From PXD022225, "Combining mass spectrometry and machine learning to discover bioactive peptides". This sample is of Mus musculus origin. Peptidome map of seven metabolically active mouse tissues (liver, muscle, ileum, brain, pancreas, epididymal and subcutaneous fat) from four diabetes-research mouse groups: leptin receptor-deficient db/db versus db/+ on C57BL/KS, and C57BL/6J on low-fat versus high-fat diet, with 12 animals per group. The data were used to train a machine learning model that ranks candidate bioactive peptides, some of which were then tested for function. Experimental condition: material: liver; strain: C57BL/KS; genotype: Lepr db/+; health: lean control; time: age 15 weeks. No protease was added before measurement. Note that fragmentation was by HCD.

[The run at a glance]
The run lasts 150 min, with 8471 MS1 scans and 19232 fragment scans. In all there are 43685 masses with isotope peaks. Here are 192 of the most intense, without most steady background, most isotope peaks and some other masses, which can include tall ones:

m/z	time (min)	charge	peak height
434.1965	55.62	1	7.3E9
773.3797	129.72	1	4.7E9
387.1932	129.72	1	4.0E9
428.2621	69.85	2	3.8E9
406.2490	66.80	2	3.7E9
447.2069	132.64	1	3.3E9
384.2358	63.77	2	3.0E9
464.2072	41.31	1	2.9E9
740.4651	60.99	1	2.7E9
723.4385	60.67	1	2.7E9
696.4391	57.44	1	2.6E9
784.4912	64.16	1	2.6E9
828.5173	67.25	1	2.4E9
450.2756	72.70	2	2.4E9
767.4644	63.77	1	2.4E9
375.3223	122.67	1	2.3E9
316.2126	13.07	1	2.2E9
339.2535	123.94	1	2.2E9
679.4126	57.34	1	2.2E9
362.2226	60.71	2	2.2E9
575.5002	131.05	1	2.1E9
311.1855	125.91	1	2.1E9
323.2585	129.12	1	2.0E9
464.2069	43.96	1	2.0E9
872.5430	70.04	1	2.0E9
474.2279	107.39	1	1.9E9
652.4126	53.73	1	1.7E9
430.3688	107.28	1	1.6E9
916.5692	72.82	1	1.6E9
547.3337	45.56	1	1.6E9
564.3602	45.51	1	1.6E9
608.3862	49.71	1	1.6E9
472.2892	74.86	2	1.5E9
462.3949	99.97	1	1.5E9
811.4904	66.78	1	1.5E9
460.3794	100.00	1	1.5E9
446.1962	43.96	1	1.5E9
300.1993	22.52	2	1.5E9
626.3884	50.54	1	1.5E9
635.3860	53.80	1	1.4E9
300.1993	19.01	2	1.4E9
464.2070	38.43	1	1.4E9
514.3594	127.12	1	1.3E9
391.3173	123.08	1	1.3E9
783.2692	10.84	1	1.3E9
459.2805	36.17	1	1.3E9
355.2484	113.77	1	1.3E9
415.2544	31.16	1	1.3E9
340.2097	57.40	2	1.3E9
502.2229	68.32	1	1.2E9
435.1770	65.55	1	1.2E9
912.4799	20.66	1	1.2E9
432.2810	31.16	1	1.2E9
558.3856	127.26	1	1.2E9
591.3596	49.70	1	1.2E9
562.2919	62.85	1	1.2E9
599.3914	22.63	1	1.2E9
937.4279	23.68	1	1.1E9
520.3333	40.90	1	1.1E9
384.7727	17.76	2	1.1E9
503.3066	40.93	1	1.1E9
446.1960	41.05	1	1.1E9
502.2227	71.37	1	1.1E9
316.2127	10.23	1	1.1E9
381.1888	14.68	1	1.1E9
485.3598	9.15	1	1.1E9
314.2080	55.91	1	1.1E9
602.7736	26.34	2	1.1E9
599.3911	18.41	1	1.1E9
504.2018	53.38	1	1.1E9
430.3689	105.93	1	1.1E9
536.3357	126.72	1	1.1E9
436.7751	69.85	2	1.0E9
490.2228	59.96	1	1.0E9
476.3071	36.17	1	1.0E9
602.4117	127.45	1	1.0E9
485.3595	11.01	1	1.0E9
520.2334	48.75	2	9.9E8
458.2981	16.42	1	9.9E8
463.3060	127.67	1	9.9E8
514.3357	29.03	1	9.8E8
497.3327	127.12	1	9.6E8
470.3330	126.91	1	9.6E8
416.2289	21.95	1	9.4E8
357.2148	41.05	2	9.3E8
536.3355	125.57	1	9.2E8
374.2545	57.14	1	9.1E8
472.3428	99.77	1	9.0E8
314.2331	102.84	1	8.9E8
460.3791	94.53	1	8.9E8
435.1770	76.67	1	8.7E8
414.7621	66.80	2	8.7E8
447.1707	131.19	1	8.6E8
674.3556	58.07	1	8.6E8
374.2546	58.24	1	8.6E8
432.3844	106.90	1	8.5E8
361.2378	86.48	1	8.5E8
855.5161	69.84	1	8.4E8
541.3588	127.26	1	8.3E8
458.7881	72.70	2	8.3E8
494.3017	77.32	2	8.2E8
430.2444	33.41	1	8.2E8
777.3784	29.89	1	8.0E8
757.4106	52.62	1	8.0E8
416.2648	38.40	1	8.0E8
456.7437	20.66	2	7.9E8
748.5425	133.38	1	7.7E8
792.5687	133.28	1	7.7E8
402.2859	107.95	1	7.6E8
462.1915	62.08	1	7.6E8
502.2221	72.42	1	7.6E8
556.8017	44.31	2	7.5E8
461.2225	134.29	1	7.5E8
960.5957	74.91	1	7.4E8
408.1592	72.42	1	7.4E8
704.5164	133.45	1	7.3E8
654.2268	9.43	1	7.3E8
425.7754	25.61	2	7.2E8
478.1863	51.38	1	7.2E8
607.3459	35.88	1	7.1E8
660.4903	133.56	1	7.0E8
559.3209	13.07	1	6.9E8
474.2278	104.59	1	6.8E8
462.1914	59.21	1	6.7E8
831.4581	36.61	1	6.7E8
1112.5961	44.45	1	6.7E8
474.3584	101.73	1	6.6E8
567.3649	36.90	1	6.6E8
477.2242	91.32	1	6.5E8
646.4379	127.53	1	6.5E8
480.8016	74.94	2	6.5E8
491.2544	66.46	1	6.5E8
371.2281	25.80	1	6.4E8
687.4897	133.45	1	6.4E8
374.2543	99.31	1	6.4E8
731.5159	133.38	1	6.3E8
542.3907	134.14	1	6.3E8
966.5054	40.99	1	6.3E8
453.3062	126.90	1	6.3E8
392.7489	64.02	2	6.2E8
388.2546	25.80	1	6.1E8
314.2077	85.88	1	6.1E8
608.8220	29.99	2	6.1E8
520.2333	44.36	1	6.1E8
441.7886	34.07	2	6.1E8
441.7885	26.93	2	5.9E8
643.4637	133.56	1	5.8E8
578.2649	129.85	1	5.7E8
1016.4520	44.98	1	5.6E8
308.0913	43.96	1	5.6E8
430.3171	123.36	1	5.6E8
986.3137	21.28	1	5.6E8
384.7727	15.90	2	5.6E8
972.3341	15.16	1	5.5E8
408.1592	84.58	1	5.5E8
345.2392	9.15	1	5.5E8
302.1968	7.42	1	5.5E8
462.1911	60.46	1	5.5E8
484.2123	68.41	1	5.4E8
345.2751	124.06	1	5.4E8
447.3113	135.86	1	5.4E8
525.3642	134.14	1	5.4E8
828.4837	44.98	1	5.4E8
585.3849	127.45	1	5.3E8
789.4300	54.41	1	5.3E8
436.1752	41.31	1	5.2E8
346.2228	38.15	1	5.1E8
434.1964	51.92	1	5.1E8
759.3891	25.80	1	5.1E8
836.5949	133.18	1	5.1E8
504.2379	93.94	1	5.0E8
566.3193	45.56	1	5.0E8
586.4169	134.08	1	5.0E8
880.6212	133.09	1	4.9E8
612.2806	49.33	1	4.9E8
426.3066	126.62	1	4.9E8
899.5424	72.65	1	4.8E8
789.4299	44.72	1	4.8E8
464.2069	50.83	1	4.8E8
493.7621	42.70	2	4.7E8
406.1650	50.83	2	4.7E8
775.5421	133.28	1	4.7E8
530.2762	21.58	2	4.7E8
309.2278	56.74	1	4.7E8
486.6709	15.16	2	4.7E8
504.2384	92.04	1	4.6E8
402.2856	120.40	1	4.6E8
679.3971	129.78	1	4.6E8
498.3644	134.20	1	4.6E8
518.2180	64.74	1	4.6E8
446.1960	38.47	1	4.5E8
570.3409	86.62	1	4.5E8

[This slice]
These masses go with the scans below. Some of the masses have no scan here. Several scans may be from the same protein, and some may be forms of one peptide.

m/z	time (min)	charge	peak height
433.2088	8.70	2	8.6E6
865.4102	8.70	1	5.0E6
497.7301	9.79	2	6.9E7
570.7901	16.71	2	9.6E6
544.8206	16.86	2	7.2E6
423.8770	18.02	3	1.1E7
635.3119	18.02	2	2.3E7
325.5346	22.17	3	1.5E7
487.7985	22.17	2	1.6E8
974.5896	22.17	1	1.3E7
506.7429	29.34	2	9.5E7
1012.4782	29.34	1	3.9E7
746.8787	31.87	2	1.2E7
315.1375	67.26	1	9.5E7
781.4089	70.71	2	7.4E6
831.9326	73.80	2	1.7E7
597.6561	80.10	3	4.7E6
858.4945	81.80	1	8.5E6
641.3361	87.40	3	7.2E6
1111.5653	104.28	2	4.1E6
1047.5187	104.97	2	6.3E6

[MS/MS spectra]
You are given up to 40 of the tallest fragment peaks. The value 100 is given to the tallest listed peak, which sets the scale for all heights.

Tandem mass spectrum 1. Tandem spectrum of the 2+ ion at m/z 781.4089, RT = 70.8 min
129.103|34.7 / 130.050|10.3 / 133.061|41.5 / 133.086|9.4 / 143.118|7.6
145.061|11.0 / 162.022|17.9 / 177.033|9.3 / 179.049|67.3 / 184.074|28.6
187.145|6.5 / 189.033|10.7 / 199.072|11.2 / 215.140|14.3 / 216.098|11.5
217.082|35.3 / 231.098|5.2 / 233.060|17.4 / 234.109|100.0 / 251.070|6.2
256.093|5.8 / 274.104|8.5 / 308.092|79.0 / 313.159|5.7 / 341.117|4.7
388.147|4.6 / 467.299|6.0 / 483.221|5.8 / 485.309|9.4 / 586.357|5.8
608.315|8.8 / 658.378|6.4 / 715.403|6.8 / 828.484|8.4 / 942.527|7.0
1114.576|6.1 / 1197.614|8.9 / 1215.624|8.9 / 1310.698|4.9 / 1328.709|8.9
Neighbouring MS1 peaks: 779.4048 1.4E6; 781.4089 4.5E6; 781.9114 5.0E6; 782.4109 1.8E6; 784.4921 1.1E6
Candidate peptides:
#1 GIKSVTELNGDTITN 0.99
Protein: Fatty acid-binding protein, liver (Fabp1, P12710)
Marked peaks: 133.061 is y1, 143.118 is a2, 187.145 is int(TI-CO), 215.140 is int(TI), 216.098 is y2-H2O, 217.082 is y2-NH3, 231.098 is int(TE), 234.109 is y2, 256.093 is int(GDT-H2O), 274.104 is int(GDT), 388.147 is int(NGDT), 467.299 is b5-H2O, 485.309 is b5, 586.357 is b6, 608.315 is b12(2+), 715.403 is b7, 828.484 is b8, 942.527 is b9, 1114.576 is b11, 1197.614 is b12-H2O, 1215.624 is b12, 1310.698 is b13-H2O, 1328.709 is b13

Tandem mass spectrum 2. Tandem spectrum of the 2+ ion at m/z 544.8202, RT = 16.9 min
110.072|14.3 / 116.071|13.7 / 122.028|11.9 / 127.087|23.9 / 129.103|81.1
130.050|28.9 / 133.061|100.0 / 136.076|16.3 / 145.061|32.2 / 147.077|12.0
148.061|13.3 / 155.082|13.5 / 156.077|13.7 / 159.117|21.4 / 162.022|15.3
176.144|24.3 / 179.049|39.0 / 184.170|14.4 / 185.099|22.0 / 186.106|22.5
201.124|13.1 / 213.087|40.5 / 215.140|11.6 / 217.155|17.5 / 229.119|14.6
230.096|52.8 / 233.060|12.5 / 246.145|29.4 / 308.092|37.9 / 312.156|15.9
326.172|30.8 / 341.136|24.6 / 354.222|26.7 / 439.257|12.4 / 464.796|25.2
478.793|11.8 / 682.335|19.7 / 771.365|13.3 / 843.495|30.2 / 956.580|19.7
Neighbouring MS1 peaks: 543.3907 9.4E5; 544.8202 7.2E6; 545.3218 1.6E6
Candidate peptides:
#1 KGIKSVTELN 0.60
Protein: Fatty acid-binding protein, liver (Fabp1, P12710), if the peptide is right
Marked peaks: 133.061 is y1, 229.119 is y2-NH3, 246.145 is y2, 478.793 is b9(2+), 843.495 is b8, 956.580 is b9

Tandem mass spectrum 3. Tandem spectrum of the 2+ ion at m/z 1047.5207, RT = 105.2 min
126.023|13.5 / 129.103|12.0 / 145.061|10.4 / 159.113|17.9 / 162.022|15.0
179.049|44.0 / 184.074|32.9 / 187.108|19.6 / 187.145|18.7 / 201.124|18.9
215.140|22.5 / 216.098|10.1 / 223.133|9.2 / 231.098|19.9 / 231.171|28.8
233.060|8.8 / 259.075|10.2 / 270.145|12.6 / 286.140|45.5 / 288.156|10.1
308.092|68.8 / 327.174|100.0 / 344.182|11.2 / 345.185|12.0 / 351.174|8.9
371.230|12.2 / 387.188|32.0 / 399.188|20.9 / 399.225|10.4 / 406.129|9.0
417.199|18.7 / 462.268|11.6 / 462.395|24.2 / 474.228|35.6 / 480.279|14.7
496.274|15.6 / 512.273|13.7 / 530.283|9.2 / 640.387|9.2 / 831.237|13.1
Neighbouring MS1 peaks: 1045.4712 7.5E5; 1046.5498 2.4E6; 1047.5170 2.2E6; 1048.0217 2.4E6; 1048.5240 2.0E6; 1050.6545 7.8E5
Candidate peptides:
#1 SVTELNGDTITNTMTLGDIV 0.90
Protein: Fatty acid-binding protein, liver (Fabp1, P12710)
Marked peaks: 159.113 is a2, 187.108 is b2, 231.171 is y2, 270.145 is b3-H2O, 288.156 is b3, 399.188 is b4-H2O, 417.199 is b4, 512.273 is b5-H2O, 530.283 is b5

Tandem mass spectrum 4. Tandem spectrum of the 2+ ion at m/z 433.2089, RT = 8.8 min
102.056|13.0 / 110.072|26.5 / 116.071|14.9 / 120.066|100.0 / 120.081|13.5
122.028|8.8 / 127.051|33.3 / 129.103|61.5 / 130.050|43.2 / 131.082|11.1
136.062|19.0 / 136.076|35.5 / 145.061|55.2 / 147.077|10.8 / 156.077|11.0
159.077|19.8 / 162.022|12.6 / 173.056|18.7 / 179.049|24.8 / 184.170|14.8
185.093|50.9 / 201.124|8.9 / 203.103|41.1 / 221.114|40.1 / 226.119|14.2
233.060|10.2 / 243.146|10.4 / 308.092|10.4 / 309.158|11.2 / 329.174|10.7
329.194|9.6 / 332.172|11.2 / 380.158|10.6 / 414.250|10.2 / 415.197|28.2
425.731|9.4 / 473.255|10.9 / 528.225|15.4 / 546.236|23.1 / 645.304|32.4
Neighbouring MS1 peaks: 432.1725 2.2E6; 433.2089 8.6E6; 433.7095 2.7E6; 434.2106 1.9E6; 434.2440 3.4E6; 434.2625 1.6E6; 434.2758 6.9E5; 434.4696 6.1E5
Candidate peptides:
#1 GDNKMVTT 0.99
Protein: Fatty acid-binding protein, liver (Fabp1, P12710)
Marked peaks: 102.056 is y1-H2O, 120.066 is y1, 145.061 is a2, 173.056 is b2, 201.124 is int(VT), 203.103 is y2-H2O, 221.114 is y2, 243.146 is int(NK), 415.197 is b4, 473.255 is int(NKMV), 528.225 is b5-H2O, 546.236 is b5, 645.304 is b6

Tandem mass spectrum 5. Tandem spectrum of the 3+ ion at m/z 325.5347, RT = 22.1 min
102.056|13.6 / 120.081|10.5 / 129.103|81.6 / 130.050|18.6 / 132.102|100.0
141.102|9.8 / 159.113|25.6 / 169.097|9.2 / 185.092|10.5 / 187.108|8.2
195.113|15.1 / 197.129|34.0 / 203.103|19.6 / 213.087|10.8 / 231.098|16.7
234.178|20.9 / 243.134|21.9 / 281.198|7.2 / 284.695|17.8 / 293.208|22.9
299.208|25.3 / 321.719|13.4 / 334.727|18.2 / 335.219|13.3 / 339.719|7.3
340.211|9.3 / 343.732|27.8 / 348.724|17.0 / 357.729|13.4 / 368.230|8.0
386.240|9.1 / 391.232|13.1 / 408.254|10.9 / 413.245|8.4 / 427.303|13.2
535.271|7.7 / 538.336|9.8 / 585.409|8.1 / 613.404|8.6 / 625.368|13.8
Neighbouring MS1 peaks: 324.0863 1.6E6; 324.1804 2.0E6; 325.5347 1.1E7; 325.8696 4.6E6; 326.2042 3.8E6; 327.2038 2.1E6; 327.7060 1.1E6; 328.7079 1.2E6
Candidate peptides:
#1 KGIKSVTEL 0.99
Protein: Fatty acid-binding protein, liver (Fabp1, P12710)
Marked peaks: 102.056 is imm. E, 132.102 is y1, 141.102 is b3-H2O(2+), 169.097 is b2-NH3, 243.134 is y2-H2O, 281.198 is b3-H2O, 299.208 is b3, 348.724 is b7-H2O(2+), 357.729 is b7(2+), 386.240 is int(GIKS), 413.245 is b8-H2O(2+), 427.303 is b4, 585.409 is a6, 613.404 is b6

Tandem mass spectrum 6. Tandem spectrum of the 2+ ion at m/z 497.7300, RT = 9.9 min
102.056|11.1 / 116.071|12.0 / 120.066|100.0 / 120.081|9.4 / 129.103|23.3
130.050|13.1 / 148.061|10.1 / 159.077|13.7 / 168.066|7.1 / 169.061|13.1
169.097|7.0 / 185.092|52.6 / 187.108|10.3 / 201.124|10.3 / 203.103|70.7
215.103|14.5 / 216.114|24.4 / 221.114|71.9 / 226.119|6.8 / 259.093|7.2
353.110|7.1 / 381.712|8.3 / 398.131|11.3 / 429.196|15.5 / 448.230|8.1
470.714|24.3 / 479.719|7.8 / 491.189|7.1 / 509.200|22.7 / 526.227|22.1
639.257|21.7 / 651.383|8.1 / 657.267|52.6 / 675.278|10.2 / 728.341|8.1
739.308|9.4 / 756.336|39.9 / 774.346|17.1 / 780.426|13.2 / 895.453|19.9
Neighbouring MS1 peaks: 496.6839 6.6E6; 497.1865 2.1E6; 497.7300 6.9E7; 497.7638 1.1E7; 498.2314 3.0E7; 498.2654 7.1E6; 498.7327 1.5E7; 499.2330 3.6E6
Relative to scan 4, this peptide measures about 129.04 Da heavier. Shared peaks include that scan's y1 and y2. Moved by the same mass: scan 4's b5 to 675.278 (b6 here), b6 to 774.346 (b7 here).
Candidate peptides:
#1 EGDNKMVTT 0.90
Protein: Fatty acid-binding protein, liver (Fabp1, P12710)
Marked peaks: 102.056 is a1, 120.066 is y1, 159.077 is a2, 169.061 is b2-H2O, 201.124 is int(VT), 203.103 is y2-H2O, 221.114 is y2, 398.131 is b4-H2O, 429.196 is b8-H2O(2+), 526.227 is b5-H2O, 657.267 is b6-H2O, 675.278 is b6, 756.336 is b7-H2O, 774.346 is b7

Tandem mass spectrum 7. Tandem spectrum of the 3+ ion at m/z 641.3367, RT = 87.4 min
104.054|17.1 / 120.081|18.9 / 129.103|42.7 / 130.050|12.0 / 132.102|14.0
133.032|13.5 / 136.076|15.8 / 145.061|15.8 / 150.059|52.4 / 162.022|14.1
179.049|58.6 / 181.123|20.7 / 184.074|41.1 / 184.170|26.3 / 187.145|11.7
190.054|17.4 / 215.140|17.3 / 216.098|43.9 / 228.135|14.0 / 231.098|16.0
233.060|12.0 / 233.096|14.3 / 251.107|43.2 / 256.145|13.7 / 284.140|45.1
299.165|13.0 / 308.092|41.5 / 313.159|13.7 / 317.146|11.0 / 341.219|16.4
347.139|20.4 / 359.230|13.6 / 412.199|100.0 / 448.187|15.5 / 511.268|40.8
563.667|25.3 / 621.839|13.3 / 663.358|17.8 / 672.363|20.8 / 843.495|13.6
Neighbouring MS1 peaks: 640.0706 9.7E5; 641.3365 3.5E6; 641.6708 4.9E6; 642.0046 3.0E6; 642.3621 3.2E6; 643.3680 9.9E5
Candidate peptides:
#1 KGIKSVTELNGDTITNTM 0.90
Protein: Fatty acid-binding protein, liver (Fabp1, P12710)
Marked peaks: 104.054 is imm. M, 150.059 is y1, 233.096 is y2-H2O, 251.107 is y2, 317.146 is int(TNT), 347.139 is y3-H2O, 448.187 is y4-H2O, 621.839 is b12(2+), 663.358 is b13-H2O(2+), 672.363 is b13(2+), 843.495 is b8

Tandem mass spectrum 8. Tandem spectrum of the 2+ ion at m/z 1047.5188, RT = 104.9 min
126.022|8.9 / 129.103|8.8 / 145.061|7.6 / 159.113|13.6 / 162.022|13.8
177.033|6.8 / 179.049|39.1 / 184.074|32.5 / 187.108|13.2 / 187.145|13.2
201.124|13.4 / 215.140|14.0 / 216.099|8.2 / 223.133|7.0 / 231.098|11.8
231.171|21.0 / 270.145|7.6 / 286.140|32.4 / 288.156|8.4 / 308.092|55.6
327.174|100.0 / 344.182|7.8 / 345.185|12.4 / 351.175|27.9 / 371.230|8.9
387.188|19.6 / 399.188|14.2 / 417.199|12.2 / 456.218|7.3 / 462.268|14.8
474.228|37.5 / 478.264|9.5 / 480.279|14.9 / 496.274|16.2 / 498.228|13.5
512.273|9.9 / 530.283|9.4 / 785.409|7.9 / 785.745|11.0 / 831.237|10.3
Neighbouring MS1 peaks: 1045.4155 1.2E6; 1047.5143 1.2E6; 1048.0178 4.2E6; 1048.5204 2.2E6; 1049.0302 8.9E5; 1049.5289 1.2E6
The same precursor as scan 3 and at about the same time. The peaks in common include scan 3's b2, b3, b4, b5 and y2.
Candidate peptides:
#1 SVTELNGDTITNTMTLGDIV 0.90
Protein: Fatty acid-binding protein, liver (Fabp1, P12710)
Marked peaks: 159.113 is a2, 187.108 is b2, 231.171 is y2, 270.145 is b3-H2O, 288.156 is b3, 399.188 is b4-H2O, 417.199 is b4, 512.273 is b5-H2O, 530.283 is b5

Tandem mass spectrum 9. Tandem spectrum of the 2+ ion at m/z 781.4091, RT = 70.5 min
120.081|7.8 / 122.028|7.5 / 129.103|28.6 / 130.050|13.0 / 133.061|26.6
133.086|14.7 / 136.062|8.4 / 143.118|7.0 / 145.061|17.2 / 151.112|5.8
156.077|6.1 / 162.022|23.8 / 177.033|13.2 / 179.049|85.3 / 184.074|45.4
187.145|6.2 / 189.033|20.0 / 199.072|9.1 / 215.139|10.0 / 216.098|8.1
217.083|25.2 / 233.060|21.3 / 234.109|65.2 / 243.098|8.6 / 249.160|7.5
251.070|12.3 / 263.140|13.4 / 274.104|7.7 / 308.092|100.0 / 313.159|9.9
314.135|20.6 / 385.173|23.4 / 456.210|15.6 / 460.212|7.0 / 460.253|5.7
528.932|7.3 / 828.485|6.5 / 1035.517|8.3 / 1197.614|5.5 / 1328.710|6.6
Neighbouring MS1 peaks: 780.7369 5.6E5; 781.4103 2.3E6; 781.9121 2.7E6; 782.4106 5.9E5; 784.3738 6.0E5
The same precursor as scan 1 and at about the same time. The peaks in common include that scan's b8, b13, y1 and y2.
Candidate peptides:
#1 GIKSVTELNGDTITN 0.60
Protein: Fatty acid-binding protein, liver (Fabp1, P12710), if the peptide is right
Marked peaks: 133.061 is y1, 143.118 is a2, 216.098 is y2-H2O, 217.083 is y2-NH3, 234.109 is y2, 274.104 is int(GDT), 828.485 is b8, 1197.614 is b12-H2O, 1328.710 is b13

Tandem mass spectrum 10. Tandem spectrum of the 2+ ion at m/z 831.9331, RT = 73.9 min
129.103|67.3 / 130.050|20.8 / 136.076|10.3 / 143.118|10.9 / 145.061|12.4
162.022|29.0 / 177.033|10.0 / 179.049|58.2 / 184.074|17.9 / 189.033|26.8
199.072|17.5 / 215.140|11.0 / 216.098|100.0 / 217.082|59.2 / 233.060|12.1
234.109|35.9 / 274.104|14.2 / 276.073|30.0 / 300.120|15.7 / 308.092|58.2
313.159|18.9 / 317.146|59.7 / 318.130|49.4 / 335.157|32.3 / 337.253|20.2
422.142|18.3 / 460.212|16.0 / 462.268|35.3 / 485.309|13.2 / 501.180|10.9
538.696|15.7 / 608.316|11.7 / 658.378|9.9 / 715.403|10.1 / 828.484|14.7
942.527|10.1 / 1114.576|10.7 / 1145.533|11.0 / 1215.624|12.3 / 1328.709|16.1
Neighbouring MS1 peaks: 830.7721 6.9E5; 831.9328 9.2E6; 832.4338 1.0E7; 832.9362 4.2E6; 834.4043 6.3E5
Against scan 1, the neutral mass is about 101.05 Da heavier. Shared peaks include that scan's b5, b7, b8, b9, b11, b12, b12(2+) and b13. Moved by the same mass: that scan's y1 to 234.109 (y2 here), y2 to 335.157 (y3 here).
Candidate peptides:
#1 GIKSVTELNGDTITNT 0.99
Protein: Fatty acid-binding protein, liver (Fabp1, P12710)
Marked peaks: 143.118 is a2, 215.140 is int(TI), 216.098 is y2-H2O, 217.082 is y2-NH3, 234.109 is y2, 274.104 is int(GDT), 317.146 is y3-H2O, 318.130 is y3-NH3, 335.157 is y3, 485.309 is b5, 608.316 is b12(2+), 715.403 is b7, 828.484 is b8, 942.527 is b9, 1114.576 is b11, 1215.624 is b12, 1328.709 is b13

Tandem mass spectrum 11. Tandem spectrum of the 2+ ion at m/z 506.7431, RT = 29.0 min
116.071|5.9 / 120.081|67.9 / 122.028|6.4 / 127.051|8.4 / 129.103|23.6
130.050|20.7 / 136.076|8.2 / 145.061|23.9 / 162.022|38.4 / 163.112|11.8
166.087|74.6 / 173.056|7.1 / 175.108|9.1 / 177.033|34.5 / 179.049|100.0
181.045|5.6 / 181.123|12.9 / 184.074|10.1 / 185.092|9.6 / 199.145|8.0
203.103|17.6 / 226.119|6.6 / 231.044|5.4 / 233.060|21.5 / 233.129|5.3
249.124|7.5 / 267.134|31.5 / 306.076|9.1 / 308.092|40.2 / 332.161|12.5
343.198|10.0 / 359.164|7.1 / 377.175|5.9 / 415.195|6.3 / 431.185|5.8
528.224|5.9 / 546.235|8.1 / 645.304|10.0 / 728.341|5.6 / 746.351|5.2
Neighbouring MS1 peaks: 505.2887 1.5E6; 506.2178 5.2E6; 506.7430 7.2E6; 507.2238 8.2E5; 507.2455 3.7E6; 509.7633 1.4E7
Against scan 4, this peptide measures about 147.07 Da heavier. Recurring here: scan 4's b2, b4, b5 and b6. Shifted by that mass: scan 4's y1 to 267.134 (y2 here).
Candidate peptides:
#1 GDNKMVTTF 0.99
Protein: Fatty acid-binding protein, liver (Fabp1, P12710)
Marked peaks: 120.081 is imm. F, 145.061 is a2, 166.087 is y1, 173.056 is b2, 249.124 is y2-H2O, 267.134 is y2, 415.195 is b4, 528.224 is b5-H2O, 546.235 is b5, 645.304 is b6, 728.341 is b7-H2O, 746.351 is b7

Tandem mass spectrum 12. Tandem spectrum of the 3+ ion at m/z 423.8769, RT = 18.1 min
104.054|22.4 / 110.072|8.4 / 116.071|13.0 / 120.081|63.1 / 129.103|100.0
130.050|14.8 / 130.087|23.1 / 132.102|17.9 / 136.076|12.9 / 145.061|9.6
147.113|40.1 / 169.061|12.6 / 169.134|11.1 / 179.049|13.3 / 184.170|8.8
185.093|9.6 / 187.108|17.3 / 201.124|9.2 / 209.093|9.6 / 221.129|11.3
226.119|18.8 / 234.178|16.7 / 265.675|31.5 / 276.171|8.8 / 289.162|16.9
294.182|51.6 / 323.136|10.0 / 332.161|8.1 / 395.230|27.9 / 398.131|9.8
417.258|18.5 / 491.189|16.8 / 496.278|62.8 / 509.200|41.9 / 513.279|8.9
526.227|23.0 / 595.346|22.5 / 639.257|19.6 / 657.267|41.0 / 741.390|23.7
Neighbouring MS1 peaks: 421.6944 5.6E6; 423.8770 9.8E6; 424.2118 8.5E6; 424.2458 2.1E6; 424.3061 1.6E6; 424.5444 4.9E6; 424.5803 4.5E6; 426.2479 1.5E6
Candidate peptides:
#1 EGDNKMVTTFK 0.99
Protein: Fatty acid-binding protein, liver (Fabp1, P12710)
Marked peaks: 104.054 is imm. M, 120.081 is imm. F, 129.103 is y1-H2O, 130.087 is y1-NH3, 147.113 is y1, 169.061 is b2-H2O, 201.124 is int(VT), 276.171 is y2-H2O, 294.182 is y2, 395.230 is y3, 398.131 is b4-H2O, 496.278 is y4, 526.227 is b5-H2O, 595.346 is y5, 657.267 is b6-H2O

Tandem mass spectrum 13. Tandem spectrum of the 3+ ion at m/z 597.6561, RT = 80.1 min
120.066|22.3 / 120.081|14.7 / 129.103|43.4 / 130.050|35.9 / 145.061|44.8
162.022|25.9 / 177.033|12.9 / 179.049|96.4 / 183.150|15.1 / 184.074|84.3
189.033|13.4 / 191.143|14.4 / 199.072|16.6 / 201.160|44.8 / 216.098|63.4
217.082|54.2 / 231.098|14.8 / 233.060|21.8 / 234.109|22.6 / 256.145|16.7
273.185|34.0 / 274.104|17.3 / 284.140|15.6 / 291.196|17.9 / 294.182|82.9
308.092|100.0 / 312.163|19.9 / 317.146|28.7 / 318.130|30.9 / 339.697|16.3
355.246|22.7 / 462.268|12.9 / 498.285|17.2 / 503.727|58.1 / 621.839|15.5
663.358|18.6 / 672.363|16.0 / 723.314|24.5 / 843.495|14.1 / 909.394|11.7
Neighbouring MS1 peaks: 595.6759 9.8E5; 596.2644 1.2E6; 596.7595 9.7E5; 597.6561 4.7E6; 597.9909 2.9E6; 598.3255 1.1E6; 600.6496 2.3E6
Relative to scan 10, this peptide measures about 128.09 Da heavier. The peaks in common include that scan's y2. Moved by the same mass, divided by the ion's charge: scan 10's b7 to 843.495 (b8 here), b12(2+) to 672.363 (b13(2+) here).
Candidate peptides:
#1 KGIKSVTELNGDTITNT 0.90
Protein: Fatty acid-binding protein, liver (Fabp1, P12710)
Marked peaks: 120.066 is y1, 216.098 is y2-H2O, 217.082 is y2-NH3, 234.109 is y2, 274.104 is int(GDT), 317.146 is y3-H2O, 318.130 is y3-NH3, 621.839 is b12(2+), 663.358 is b13-H2O(2+), 672.363 is b13(2+), 843.495 is b8

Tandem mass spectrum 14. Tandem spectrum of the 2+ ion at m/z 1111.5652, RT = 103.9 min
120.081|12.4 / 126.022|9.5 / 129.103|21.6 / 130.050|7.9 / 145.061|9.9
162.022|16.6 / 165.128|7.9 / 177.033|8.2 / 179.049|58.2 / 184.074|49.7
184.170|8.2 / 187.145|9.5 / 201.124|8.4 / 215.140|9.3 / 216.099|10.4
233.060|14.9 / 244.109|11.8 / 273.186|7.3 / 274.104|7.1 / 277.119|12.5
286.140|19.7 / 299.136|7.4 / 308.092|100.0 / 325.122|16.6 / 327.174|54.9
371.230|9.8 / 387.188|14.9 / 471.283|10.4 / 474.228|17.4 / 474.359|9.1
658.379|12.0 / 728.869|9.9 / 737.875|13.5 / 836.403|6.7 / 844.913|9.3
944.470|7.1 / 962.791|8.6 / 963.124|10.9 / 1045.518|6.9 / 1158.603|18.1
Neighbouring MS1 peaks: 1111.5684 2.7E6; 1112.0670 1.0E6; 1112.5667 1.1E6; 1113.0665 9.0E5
Candidate peptides:
#1 KSVTELNGDTITNTMTLGDIV 0.90
Protein: Fatty acid-binding protein, liver (Fabp1, P12710)
Marked peaks: 658.379 is b6, 728.869 is b14-H2O(2+), 737.875 is b14(2+), 844.913 is b16-H2O(2+), 944.470 is b9, 1045.518 is b10, 1158.603 is b11

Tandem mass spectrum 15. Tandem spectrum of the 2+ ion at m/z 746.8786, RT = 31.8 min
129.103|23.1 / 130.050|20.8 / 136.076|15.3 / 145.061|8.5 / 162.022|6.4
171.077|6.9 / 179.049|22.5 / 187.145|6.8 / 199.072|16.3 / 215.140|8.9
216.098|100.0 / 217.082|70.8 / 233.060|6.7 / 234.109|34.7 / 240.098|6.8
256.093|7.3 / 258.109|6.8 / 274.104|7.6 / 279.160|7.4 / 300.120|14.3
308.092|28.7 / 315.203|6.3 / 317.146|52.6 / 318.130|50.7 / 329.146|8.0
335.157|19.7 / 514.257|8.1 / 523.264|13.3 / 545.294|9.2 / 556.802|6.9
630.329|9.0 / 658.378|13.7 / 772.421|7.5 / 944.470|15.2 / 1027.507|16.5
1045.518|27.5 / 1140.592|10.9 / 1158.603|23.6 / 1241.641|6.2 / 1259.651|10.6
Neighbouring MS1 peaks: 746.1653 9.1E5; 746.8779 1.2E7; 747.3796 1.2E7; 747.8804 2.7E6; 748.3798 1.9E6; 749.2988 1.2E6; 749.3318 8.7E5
Compared with scan 10, the neutral mass is about 170.11 Da lighter. Shared peaks include scan 10's y2 and y3. Moved by the same mass: scan 10's b5 to 315.203 (b3 here), b7 to 545.294 (b5 here), b8 to 658.378 (b6 here), b9 to 772.421 (b7 here), b11 to 944.470 (b9 here).
Candidate peptides:
#1 KSVTELNGDTITNT 0.99
Protein: Fatty acid-binding protein, liver (Fabp1, P12710)
Marked peaks: 187.145 is int(TI-CO), 215.140 is int(TI), 216.098 is y2-H2O, 217.082 is y2-NH3, 234.109 is y2, 256.093 is int(GDT-H2O), 274.104 is int(GDT), 315.203 is b3, 317.146 is y3-H2O, 318.130 is y3-NH3, 335.157 is y3, 514.257 is b10-H2O(2+), 523.264 is b10(2+), 545.294 is b5, 630.329 is b12(2+), 658.378 is b6, 772.421 is b7, 944.470 is b9, 1027.507 is b10-H2O, 1045.518 is b10, 1140.592 is b11-H2O, 1158.603 is b11, 1241.641 is b12-H2O, 1259.651 is b12

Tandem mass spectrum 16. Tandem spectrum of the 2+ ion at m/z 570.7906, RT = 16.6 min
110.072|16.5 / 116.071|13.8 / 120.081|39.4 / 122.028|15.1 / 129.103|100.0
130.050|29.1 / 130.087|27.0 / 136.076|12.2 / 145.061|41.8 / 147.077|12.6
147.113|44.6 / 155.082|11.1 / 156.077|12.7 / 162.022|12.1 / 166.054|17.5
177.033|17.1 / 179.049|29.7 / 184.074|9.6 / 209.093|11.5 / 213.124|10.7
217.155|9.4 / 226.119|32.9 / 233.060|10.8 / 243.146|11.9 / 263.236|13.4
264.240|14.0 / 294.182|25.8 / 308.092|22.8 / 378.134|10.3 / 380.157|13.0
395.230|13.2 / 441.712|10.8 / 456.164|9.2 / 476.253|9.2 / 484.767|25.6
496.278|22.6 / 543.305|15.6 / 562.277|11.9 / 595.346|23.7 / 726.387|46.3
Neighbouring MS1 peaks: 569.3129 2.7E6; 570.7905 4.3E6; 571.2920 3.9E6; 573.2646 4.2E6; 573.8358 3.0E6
Compared with scan 12, the neutral mass is about 129.04 Da lighter. The peaks in common include that scan's y1, y2, y3, y4 and y5.
Candidate peptides:
#1 GDNKMVTTFK 0.99
Protein: Fatty acid-binding protein, liver (Fabp1, P12710)
Marked peaks: 120.081 is imm. F, 129.103 is y1-H2O, 130.087 is y1-NH3, 145.061 is a2, 147.113 is y1, 294.182 is y2, 395.230 is y3, 476.253 is y8-NH3(2+), 484.767 is y8(2+), 496.278 is y4, 562.277 is precursor-NH3(2+), 595.346 is y5, 726.387 is y6

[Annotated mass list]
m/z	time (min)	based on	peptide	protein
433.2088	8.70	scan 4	GDNKMVTT	Fabp1
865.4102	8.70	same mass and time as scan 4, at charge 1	GDNKMVTT	Fabp1
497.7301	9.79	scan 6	EGDNKMVTT	Fabp1
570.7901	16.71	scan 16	GDNKMVTTFK	Fabp1
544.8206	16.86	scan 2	KGIKSVTELN (uncertain)	Fabp1, if the peptide is right
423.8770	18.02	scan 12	EGDNKMVTTFK	Fabp1
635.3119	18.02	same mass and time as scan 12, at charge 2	EGDNKMVTTFK	Fabp1
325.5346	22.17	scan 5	KGIKSVTEL	Fabp1
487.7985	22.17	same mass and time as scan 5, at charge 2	KGIKSVTEL	Fabp1
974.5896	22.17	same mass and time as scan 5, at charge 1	KGIKSVTEL	Fabp1
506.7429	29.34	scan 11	GDNKMVTTF	Fabp1
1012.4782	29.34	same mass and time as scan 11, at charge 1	GDNKMVTTF	Fabp1
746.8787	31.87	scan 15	KSVTELNGDTITNT	Fabp1
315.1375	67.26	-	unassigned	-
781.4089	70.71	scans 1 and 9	GIKSVTELNGDTITN	Fabp1
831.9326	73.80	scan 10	GIKSVTELNGDTITNT	Fabp1
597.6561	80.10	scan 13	KGIKSVTELNGDTITNT	Fabp1
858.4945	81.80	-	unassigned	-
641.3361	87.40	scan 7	KGIKSVTELNGDTITNTM	Fabp1
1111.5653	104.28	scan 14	KSVTELNGDTITNTMTLGDIV	Fabp1
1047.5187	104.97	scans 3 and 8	SVTELNGDTITNTMTLGDIV	Fabp1

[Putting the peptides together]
- Scans 1, 3, 4, 5, 6, 7, 8, 10, 11, 12, 13, 14, 15 and 16: 13 peptides of Fatty acid-binding protein, liver (Fabp1, P12710). These scans cover residues 86-119 of its 127 residues. Scans 2 and 9 may belong here too.